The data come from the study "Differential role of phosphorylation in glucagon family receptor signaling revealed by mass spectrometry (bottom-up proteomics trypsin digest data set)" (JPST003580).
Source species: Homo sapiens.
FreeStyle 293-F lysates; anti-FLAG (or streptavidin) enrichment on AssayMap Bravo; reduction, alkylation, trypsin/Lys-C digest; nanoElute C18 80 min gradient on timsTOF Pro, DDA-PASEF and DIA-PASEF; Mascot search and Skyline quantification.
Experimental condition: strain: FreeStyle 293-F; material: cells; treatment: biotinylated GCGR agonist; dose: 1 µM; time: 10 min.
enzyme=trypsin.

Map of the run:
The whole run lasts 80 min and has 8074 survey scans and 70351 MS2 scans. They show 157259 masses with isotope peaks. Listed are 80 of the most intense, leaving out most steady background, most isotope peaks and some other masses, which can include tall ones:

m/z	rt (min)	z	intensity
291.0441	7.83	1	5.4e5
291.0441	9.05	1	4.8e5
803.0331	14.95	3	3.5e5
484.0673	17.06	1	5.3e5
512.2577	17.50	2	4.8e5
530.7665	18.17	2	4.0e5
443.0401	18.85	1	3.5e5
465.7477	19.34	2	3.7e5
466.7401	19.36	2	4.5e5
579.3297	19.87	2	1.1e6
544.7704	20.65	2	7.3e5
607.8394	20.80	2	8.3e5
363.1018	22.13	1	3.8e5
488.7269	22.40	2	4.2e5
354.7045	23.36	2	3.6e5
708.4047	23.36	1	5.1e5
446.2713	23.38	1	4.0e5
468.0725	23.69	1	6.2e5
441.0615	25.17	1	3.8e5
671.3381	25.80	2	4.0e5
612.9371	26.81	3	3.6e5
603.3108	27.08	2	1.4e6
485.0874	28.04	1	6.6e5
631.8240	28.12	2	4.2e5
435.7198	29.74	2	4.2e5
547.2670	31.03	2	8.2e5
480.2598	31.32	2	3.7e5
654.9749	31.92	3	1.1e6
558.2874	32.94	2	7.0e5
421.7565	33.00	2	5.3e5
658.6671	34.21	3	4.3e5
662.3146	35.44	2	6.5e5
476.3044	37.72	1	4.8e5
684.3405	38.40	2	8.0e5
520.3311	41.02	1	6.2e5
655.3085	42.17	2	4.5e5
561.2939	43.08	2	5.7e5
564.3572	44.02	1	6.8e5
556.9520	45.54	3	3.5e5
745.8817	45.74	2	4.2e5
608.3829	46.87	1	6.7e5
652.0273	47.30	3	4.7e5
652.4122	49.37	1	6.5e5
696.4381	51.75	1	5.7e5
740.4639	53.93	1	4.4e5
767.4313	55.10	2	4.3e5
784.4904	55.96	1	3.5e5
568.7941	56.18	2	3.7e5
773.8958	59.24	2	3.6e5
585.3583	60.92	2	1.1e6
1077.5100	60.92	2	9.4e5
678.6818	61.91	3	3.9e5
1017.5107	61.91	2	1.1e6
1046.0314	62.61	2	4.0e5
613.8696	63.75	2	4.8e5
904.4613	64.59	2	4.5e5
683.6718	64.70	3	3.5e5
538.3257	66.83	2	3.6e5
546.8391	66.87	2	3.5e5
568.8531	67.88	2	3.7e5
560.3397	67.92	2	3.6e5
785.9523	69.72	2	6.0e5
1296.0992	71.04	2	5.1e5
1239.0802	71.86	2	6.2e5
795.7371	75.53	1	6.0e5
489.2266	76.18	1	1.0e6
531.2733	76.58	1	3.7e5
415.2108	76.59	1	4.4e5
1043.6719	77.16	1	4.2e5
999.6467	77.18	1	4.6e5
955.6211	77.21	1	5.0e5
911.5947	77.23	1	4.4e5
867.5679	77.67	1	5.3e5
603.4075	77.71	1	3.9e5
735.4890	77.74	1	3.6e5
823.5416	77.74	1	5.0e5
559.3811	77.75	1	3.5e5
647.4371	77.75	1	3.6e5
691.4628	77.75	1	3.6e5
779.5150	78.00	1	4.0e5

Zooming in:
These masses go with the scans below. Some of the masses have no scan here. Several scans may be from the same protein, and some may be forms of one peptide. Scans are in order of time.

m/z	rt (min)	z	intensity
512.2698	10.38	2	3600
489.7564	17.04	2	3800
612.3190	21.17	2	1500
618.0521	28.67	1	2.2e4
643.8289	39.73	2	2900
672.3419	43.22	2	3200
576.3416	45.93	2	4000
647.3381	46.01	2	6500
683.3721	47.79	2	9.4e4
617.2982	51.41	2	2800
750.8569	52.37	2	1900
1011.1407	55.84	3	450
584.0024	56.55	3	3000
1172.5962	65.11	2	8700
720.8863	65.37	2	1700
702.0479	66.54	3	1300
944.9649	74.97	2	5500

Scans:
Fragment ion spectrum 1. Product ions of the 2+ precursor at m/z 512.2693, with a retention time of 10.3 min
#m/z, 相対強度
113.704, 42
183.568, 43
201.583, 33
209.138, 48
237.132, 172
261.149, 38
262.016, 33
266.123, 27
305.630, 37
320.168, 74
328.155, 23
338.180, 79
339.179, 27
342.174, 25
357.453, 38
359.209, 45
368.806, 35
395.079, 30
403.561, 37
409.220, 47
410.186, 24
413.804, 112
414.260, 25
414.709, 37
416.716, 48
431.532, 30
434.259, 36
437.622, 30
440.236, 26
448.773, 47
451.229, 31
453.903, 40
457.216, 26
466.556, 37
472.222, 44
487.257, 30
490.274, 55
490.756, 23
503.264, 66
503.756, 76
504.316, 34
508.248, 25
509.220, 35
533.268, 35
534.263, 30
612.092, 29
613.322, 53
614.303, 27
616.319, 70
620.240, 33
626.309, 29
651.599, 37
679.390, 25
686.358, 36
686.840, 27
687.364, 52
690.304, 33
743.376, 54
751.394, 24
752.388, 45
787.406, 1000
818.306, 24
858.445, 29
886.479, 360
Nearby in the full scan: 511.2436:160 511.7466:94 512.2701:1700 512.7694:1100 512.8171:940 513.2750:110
Suggested sequence: HVTAQQPSR
Chance of being right: 99%
Could also be: none
Interpreted peaks: 787.406 -> y7 | 886.479 -> y8 | 237.132 -> b2 | 338.180 -> b3 | 503.756 -> precursor-NH3++ | 320.168 -> b3-H2O | 503.264 -> precursor-H2O++ | 209.138 -> a2 | 409.220 -> b4 | 359.209 -> y3 | 686.358 -> y6 | 487.257 -> y4 | 342.174 -> y3-NH3

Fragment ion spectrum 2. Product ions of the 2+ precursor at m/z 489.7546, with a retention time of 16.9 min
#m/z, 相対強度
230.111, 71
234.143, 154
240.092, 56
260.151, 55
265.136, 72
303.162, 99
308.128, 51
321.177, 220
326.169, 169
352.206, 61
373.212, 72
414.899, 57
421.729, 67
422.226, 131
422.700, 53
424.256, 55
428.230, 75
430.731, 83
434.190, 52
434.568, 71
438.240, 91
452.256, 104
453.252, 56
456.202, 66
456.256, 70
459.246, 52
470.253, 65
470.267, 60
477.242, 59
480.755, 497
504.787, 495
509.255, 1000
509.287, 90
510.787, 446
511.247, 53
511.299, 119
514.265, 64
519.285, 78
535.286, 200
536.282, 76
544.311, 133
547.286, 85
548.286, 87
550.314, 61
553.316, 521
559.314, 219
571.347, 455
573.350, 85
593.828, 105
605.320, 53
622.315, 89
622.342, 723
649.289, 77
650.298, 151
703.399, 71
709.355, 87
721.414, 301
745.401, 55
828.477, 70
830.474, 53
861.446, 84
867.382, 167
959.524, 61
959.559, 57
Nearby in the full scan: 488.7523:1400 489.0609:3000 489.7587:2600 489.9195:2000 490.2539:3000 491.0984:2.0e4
Suggested sequence: QEVISTSSK
Chance of being right: 99%
Could also be: none
Interpreted peaks: 509.255 -> y5 | 622.342 -> y6 | 480.755 -> precursor-H2O++ | 721.414 -> y7 | 321.177 -> y3 | 234.143 -> y2 | 422.226 -> y4 | 452.256 -> b4-H2O | 303.162 -> y3-H2O | 230.111 -> a2 | 703.399 -> y7-H2O | 352.206 -> y7-H2O++ | 470.267 -> b4 | 605.320 -> y6-NH3

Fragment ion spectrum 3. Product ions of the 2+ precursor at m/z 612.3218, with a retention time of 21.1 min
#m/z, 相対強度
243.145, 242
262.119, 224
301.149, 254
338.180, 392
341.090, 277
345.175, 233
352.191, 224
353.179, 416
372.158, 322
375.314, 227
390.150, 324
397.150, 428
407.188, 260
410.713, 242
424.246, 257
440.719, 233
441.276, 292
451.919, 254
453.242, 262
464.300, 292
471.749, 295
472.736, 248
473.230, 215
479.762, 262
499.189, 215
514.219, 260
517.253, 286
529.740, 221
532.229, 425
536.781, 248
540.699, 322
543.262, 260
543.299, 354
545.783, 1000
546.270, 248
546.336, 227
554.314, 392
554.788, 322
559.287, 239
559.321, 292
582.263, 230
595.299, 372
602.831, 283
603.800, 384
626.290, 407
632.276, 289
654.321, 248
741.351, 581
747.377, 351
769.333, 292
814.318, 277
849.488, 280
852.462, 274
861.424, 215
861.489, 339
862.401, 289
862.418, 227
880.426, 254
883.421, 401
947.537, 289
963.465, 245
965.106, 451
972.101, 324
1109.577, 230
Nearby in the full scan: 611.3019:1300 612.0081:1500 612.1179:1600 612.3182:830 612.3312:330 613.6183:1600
Suggested sequence: QQLLSHGDTKP
Chance of being right: 90%
Could also be: none
Interpreted peaks: 545.783 -> b10-H2O++ | 741.351 -> y7 | 353.179 -> b3-NH3 | 338.180 -> internal-LSH | 603.800 -> precursor-NH3++ | 747.377 -> b7-NH3 | 554.788 -> b10++ | 862.401 -> b8-NH3 | 517.253 -> y5 | 546.270 -> b10-NH3++ | 654.321 -> y6 | 963.465 -> b9-NH3 | 345.175 -> internal-DTK | 861.424 -> b8-H2O

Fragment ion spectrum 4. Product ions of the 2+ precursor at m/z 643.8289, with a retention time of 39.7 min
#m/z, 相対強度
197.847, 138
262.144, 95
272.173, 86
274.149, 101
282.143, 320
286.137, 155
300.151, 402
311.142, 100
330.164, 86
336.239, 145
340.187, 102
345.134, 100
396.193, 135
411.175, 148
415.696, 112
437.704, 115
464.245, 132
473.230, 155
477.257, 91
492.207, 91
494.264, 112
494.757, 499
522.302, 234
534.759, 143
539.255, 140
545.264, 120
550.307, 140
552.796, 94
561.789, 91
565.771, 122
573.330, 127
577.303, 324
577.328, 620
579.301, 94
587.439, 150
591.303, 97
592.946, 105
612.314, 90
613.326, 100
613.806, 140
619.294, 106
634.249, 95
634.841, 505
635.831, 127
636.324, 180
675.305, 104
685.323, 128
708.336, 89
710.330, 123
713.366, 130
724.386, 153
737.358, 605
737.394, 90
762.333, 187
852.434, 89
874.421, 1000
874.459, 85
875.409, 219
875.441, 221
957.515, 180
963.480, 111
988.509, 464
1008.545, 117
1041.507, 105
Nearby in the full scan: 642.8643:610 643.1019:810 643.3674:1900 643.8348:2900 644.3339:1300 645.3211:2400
Suggested sequence: DALLHC[+57.0215]LTTSR
Chance of being right: 99%
Could also be: none
Interpreted peaks: 874.421 -> y7 | 577.328 -> y5 | 737.358 -> y6 | 300.151 -> b3 | 577.303 -> y10-H2O++ | 282.143 -> b3-H2O | 522.302 -> a5 | 550.307 -> b5 | 464.245 -> y4 | 710.330 -> b6 | 494.264 -> y8++

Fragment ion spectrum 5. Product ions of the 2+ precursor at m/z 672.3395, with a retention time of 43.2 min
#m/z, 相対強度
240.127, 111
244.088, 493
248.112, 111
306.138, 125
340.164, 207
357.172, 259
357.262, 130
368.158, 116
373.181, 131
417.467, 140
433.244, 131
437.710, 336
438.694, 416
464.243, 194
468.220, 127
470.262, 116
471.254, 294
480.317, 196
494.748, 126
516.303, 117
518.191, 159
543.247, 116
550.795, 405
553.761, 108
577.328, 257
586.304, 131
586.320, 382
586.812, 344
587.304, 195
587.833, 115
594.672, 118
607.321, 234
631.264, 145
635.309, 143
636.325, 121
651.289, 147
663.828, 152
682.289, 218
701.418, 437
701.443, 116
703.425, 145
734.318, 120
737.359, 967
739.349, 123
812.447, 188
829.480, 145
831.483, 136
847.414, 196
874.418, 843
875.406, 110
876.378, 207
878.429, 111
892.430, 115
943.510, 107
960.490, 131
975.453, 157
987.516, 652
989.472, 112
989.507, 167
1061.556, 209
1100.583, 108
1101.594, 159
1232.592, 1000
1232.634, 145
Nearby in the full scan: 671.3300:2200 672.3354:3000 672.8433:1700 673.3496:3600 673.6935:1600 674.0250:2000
Against scan 4, the neutral mass is about 57.02 Da heavier. Recurring here: scan 4's y4, y5, y6 and y7. Shifted by that mass: scan 4's b3 to 357.172, b5 to 607.321.
Suggested sequence: [+57.0215]-DALLHC[+57.0215]LTTSR
Chance of being right: 65%
Could also be: D[+57.0215]ALLHC[+57.0215]LTTSR (prob. 20%)
These differ only in where the modification sits.
Interpreted peaks (top candidate): 737.359 -> y6 | 874.418 -> y7 | 987.516 -> y8 | 244.088 -> b2 | 550.795 -> y9++ | 586.320 -> y10++ | 437.710 -> y7++ | 357.172 -> b3 | 577.328 -> y5 | 607.321 -> b5 | 464.243 -> y4 | 663.828 -> precursor-NH3++ | 470.262 -> b4 | 1100.583 -> y9

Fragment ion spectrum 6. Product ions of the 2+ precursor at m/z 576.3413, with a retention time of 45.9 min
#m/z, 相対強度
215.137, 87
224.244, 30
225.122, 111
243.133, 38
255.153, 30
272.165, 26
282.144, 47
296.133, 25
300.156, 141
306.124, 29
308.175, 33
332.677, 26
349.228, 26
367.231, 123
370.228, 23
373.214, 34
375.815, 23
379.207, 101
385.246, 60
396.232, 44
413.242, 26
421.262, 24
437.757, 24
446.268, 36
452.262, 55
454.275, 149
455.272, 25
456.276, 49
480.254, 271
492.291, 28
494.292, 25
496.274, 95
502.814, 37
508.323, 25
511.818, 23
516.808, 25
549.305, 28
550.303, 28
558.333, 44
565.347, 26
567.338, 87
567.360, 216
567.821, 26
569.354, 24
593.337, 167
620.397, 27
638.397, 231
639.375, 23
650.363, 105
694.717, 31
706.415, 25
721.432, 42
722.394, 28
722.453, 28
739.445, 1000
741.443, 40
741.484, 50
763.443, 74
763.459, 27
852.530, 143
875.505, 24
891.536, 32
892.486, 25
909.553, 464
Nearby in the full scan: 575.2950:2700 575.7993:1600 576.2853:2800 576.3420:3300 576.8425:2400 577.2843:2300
Suggested sequence: ELGITALH[+57.0215]IK
Chance of being right: 90%
Could also be: none
Interpreted peaks: 739.445 -> y6 | 909.553 -> y8 | 480.254 -> internal-TALH[+57.0215] | 638.397 -> y5 | 567.360 -> y4 | 454.275 -> y3 | 852.530 -> y7 | 300.156 -> b3 | 225.122 -> b2-H2O | 379.207 -> internal-ALH[+57.0215] | 496.274 -> b5-H2O | 215.137 -> a2 | 567.338 -> precursor-H2O++ | 385.246 -> a4 | 282.144 -> b3-H2O | 721.432 -> y6-H2O | 243.133 -> b2 | 502.814 -> y9-H2O++ | 446.268 -> y8-H2O++ | 891.536 -> y8-H2O | 492.291 -> internal-ALH[+57.0215]I | 272.165 -> a3 | 413.242 -> b4 | 567.821 -> precursor-NH3++ | 892.486 -> b8 | 455.272 -> y8++ | 494.292 -> b9-H2O++ | 511.818 -> y9++ | 370.228 -> y6++

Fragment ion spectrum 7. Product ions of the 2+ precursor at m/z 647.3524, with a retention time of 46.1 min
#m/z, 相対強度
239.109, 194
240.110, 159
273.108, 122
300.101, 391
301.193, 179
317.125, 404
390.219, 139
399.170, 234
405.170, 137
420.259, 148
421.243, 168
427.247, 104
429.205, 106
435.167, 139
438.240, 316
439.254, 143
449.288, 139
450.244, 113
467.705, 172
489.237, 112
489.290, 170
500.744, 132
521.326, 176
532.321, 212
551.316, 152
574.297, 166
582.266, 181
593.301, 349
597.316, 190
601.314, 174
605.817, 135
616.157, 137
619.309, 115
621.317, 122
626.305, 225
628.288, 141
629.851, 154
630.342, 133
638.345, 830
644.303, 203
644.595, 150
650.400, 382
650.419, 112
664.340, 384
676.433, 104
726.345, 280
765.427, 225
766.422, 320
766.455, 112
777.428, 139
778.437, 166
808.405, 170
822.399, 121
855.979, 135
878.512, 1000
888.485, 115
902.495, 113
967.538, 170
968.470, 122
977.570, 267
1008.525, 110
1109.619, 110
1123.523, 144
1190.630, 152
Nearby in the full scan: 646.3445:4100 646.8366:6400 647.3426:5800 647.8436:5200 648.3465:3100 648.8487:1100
Suggested sequence: [+57.0215]-QMVIDVLHPGK
Chance of being right: 40%
Could also be: QM[+57.0215]VIDVLHPGK (prob. 25%)
These differ only in where the modification sits.
Interpreted peaks (top candidate): 878.512 -> y8 | 638.345 -> precursor-H2O++ | 317.125 -> b2 | 300.101 -> b2-NH3 | 650.400 -> y6 | 438.240 -> y4 | 726.345 -> b6-NH3 | 977.570 -> y9 | 399.170 -> b3-NH3 | 626.305 -> b5-H2O | 765.427 -> y7 | 644.303 -> b5 | 301.193 -> y3 | 489.290 -> y9++ | 574.297 -> b10++ | 551.316 -> y5

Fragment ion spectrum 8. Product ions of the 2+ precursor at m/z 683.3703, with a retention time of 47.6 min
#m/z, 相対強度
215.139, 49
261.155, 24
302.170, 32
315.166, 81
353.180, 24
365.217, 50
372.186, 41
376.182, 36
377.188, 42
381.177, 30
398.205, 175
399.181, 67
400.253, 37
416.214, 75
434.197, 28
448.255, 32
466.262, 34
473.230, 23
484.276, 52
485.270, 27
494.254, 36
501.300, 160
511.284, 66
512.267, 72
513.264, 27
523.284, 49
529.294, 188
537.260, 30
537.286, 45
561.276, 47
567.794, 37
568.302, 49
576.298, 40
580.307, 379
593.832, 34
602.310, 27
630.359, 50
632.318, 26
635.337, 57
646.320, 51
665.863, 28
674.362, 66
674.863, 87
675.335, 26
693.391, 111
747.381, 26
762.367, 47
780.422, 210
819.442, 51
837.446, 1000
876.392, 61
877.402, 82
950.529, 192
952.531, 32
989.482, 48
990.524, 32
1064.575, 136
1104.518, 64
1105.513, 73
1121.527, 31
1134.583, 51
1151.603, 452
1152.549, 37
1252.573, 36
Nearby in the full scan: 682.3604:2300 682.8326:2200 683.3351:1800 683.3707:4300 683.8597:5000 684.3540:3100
Suggested sequence: no reliable match

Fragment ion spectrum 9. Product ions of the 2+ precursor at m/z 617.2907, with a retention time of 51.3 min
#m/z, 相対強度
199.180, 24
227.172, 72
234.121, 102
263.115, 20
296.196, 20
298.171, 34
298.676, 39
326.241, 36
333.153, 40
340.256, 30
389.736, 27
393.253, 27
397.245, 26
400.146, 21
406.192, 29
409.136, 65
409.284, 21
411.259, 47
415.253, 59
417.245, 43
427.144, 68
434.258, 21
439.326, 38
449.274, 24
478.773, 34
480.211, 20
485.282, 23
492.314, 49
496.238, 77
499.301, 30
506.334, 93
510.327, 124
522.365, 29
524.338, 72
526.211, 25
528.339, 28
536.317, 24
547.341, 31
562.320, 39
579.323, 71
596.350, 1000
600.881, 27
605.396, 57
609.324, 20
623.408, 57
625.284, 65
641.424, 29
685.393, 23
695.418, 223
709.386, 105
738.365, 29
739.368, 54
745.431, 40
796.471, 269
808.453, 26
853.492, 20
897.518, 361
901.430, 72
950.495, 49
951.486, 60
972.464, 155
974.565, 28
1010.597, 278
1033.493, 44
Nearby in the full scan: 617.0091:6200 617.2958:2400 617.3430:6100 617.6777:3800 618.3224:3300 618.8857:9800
Suggested sequence: [+57.0215]-GFAYIEFSDK
Chance of being right: 35%
Could also be: none
Interpreted peaks: 972.464 -> b8 | 234.121 -> a2 | 496.238 -> y4 | 901.430 -> y7 | 625.284 -> y5 | 333.153 -> b3 | 738.365 -> y6

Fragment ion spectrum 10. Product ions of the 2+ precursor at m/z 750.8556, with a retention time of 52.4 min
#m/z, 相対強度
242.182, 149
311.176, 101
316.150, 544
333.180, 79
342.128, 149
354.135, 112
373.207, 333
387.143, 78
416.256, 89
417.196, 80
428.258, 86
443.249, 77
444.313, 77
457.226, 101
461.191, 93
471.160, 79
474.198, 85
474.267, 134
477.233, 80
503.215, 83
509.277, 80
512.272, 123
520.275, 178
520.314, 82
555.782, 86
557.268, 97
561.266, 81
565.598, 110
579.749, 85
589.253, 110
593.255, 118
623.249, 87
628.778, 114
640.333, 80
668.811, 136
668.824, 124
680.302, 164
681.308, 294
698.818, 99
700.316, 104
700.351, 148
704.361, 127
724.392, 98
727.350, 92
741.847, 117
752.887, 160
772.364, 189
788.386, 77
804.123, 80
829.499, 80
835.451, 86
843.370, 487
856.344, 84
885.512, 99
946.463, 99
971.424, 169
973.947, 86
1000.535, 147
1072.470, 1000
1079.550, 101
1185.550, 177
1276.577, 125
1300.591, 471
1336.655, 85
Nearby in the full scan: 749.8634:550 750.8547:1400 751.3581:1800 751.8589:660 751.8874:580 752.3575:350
Suggested sequence: SLDLTQYC[+57.0215]FPEK
Chance of being right: 99%
Could also be: none
Interpreted peaks: 1072.470 -> y8 | 316.150 -> b3 | 843.370 -> y6 | 1300.591 -> y10 | 373.207 -> y3 | 520.275 -> y4 | 1185.550 -> y9 | 971.424 -> y7 | 680.302 -> y5 | 512.272 -> b5-H2O | 741.847 -> precursor-H2O++ | 698.818 -> y11-NH3++ | 640.333 -> b6-H2O | 443.249 -> internal-LDLT

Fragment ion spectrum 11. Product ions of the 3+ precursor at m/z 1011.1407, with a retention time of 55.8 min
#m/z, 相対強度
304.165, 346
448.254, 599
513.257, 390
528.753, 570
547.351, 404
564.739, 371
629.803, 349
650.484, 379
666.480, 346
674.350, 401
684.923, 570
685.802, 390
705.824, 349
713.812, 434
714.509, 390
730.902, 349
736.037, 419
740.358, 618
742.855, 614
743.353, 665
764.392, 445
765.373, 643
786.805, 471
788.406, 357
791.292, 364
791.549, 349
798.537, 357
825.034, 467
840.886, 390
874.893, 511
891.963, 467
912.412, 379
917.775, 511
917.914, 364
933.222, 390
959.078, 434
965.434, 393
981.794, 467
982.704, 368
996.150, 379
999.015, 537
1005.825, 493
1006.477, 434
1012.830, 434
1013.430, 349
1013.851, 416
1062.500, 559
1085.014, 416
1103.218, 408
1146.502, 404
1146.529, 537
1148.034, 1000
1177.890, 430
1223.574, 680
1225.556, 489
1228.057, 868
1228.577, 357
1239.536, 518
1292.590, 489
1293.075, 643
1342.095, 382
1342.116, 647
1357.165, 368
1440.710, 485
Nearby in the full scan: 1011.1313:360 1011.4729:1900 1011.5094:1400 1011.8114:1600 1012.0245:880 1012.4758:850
Suggested sequence: [+57.0215]-YKVEYPIMYSTDPENGHIFNC[+57.0215]IQR
Chance of being right: 40%
Could also be: none
Interpreted peaks: 1228.057 -> y20++ | 743.353 -> y12++ 13C | 1342.116 -> y22++ | 740.358 -> b5 | 742.855 -> y12++ | 448.254 -> b3 | 1146.529 -> y19++ | 1292.590 -> y21++ | 1228.577 -> b20++ | 629.803 -> y10++

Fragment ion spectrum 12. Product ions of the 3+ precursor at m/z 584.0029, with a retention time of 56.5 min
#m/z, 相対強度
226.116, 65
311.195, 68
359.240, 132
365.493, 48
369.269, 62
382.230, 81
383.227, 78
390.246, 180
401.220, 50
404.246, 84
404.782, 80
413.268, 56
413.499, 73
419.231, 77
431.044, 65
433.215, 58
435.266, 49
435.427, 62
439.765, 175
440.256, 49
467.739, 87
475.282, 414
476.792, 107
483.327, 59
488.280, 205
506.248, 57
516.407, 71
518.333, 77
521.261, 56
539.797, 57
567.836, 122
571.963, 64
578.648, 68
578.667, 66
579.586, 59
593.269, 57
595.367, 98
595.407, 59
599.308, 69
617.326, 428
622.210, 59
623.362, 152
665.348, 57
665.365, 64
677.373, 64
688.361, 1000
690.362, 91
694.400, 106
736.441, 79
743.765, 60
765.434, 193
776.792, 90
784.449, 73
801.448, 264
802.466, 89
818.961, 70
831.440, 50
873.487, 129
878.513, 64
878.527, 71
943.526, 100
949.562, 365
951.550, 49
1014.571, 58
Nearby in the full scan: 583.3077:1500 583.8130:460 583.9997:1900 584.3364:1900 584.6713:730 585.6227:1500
Suggested sequence: LAGRPQLAAALAEEALR
Chance of being right: 99%
Could also be: none
Interpreted peaks: 688.361 -> y6 | 617.326 -> y5 | 475.282 -> b10++ | 949.562 -> b10 | 801.448 -> y7 | 488.280 -> y4 | 439.765 -> b9++ | 623.362 -> b6 | 359.240 -> y3 | 943.526 -> y9 | 595.367 -> a6 | 404.246 -> b8++ | 736.441 -> b7 | 878.527 -> b9 | 818.961 -> y16++ | 599.308 -> y5-H2O | 1014.571 -> y10 | 401.220 -> y7++

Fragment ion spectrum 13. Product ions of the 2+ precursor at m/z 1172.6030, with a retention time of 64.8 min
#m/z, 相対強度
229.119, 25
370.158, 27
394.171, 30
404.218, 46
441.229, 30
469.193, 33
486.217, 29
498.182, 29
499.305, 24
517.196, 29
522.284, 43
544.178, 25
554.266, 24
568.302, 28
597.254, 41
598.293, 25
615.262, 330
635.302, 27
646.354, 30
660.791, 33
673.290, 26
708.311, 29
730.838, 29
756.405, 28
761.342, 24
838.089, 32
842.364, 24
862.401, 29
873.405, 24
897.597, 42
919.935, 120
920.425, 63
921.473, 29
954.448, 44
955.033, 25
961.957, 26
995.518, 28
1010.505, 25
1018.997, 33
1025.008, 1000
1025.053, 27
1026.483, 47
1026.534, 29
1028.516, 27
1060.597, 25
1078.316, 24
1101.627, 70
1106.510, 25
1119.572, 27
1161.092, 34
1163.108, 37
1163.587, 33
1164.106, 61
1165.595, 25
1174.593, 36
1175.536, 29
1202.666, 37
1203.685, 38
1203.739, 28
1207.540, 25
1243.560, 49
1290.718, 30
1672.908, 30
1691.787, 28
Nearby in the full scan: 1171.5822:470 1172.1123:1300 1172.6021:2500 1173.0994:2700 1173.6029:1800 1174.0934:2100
Suggested sequence: VEEQEPELTSTPNFVVE[+57.0215]VIK
Chance of being right: 35%
Could also be: none
Interpreted peaks: 615.262 -> b5 | 1101.627 -> y9 | 1164.106 -> precursor-NH3++ | 1243.560 -> b11 | 954.448 -> b8 | 597.254 -> b5-H2O | 1202.666 -> y10 | 469.193 -> b4-NH3 | 1163.587 -> precursor-H2O++ | 486.217 -> b4 | 921.473 -> y16-NH3++ | 229.119 -> b2

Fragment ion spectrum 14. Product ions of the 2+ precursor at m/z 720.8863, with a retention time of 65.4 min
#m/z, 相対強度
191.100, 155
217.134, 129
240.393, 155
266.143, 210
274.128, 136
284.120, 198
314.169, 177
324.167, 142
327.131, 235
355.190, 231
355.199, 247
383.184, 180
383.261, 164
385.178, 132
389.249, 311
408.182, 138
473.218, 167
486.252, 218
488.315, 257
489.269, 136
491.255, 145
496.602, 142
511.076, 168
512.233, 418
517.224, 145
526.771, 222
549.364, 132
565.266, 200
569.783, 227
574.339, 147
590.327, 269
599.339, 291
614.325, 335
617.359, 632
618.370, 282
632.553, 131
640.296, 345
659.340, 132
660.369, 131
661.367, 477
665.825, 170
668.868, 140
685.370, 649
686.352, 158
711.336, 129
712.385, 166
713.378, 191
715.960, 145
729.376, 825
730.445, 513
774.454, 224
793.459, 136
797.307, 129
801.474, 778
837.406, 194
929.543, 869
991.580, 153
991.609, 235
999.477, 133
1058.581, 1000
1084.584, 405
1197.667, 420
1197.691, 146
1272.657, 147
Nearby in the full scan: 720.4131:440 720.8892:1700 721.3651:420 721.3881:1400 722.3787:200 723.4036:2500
Suggested sequence: APDVEQAIEVLTR
Chance of being right: 99%
Could also be: none
Interpreted peaks: 1058.581 -> y9 | 929.543 -> y8 | 801.474 -> y7 | 685.370 -> y12++ | 617.359 -> y5 | 730.445 -> y6 | 512.233 -> b5 | 640.296 -> b6 | 389.249 -> y3 | 599.339 -> y5-H2O | 488.315 -> y4 | 284.120 -> b3 | 314.169 -> internal-AIE | 712.385 -> precursor-NH3++ | 1272.657 -> y11 | 711.336 -> b7

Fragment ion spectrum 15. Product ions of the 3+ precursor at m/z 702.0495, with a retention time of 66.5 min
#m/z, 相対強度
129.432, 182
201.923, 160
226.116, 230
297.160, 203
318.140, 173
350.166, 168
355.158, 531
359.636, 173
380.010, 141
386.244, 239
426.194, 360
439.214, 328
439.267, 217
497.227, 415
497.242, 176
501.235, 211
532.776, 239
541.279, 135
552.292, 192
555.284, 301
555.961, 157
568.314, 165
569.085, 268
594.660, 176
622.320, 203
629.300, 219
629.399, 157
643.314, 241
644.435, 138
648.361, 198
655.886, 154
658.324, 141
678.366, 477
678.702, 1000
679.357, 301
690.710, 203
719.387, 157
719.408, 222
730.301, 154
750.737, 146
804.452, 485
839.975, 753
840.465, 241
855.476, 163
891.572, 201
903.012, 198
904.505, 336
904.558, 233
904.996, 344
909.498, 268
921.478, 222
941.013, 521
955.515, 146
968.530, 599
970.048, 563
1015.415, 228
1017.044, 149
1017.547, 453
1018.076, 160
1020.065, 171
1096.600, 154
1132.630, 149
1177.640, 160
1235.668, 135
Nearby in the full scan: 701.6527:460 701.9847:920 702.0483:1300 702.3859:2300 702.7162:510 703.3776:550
Suggested sequence: APGAEAAVEVLAAVGPC[+57.0215]LRPR
Chance of being right: 90%
Could also be: none
Interpreted peaks: 839.975 -> y16++ | 968.530 -> y19++ | 804.452 -> y15++ | 426.194 -> b5 | 904.505 -> y17++ | 226.116 -> b3 | 719.408 -> y13++ | 297.160 -> b4 | 497.242 -> b6 | 855.476 -> y7 | 1096.600 -> y10 | 1017.044 -> y20++

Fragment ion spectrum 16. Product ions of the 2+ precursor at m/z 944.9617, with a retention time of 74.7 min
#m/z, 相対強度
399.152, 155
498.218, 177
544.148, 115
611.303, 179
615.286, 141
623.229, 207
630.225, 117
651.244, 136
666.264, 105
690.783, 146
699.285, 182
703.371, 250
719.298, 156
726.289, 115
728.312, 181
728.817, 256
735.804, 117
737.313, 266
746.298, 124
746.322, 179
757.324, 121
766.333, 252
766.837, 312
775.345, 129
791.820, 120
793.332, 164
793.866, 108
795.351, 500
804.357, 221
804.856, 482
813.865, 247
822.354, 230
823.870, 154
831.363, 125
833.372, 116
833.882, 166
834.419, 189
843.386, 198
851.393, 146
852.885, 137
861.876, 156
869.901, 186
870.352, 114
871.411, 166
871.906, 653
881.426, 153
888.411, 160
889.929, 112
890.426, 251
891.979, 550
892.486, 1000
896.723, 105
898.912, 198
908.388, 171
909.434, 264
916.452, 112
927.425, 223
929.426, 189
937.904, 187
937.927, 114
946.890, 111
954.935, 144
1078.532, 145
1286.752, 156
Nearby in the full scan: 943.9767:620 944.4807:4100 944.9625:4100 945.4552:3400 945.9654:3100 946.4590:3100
Suggested sequence: no confident match

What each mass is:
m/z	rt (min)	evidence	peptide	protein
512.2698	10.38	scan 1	HVTAQQPSR	HNRNPDL
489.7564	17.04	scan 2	QEVISTSSK	RACK1
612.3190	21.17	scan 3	QQLLSHGDTKP	TARBP1
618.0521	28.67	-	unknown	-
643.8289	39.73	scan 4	DALLHC[+57.0215]LTTSR	SLC27A4
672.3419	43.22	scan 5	[+57.0215]-DALLHC[+57.0215]LTTSR (site uncertain)	SLC27A4
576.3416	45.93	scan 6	ELGITALH[+57.0215]IK	RPS14
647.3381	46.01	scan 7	[+57.0215]-QMVIDVLHPGK (only a guess)	RPS24, if the peptide is right
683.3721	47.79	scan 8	unknown	-
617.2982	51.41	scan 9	[+57.0215]-GFAYIEFSDK (only a guess)	PABPN1 (or a close relative), if the peptide is right
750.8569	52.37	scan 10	SLDLTQYC[+57.0215]FPEK	TARBP1
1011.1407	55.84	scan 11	[+57.0215]-YKVEYPIMYSTDPENGHIFNC[+57.0215]IQR (only a guess)	MGST3, if the peptide is right
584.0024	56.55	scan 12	LAGRPQLAAALAEEALR	TARBP1
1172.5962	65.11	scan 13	VEEQEPELTSTPNFVVE[+57.0215]VIK (only a guess)	C1QBP, if the peptide is right
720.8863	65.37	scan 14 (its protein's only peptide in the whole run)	APDVEQAIEVLTR	CUX1 (rests on one peptide)
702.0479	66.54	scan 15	APGAEAAVEVLAAVGPC[+57.0215]LRPR	TARBP1
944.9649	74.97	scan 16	unknown	-

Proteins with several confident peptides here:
- Scans 3, 10, 12 and 15: 4 peptides of tRNA (guanosine(18)-2'-O)-methyltransferase TARBP1 (TARBP1, Q13395). These scans cover residues 110-126, 134-154, 1549-1560 and 1611-1621 of its 1621 residues.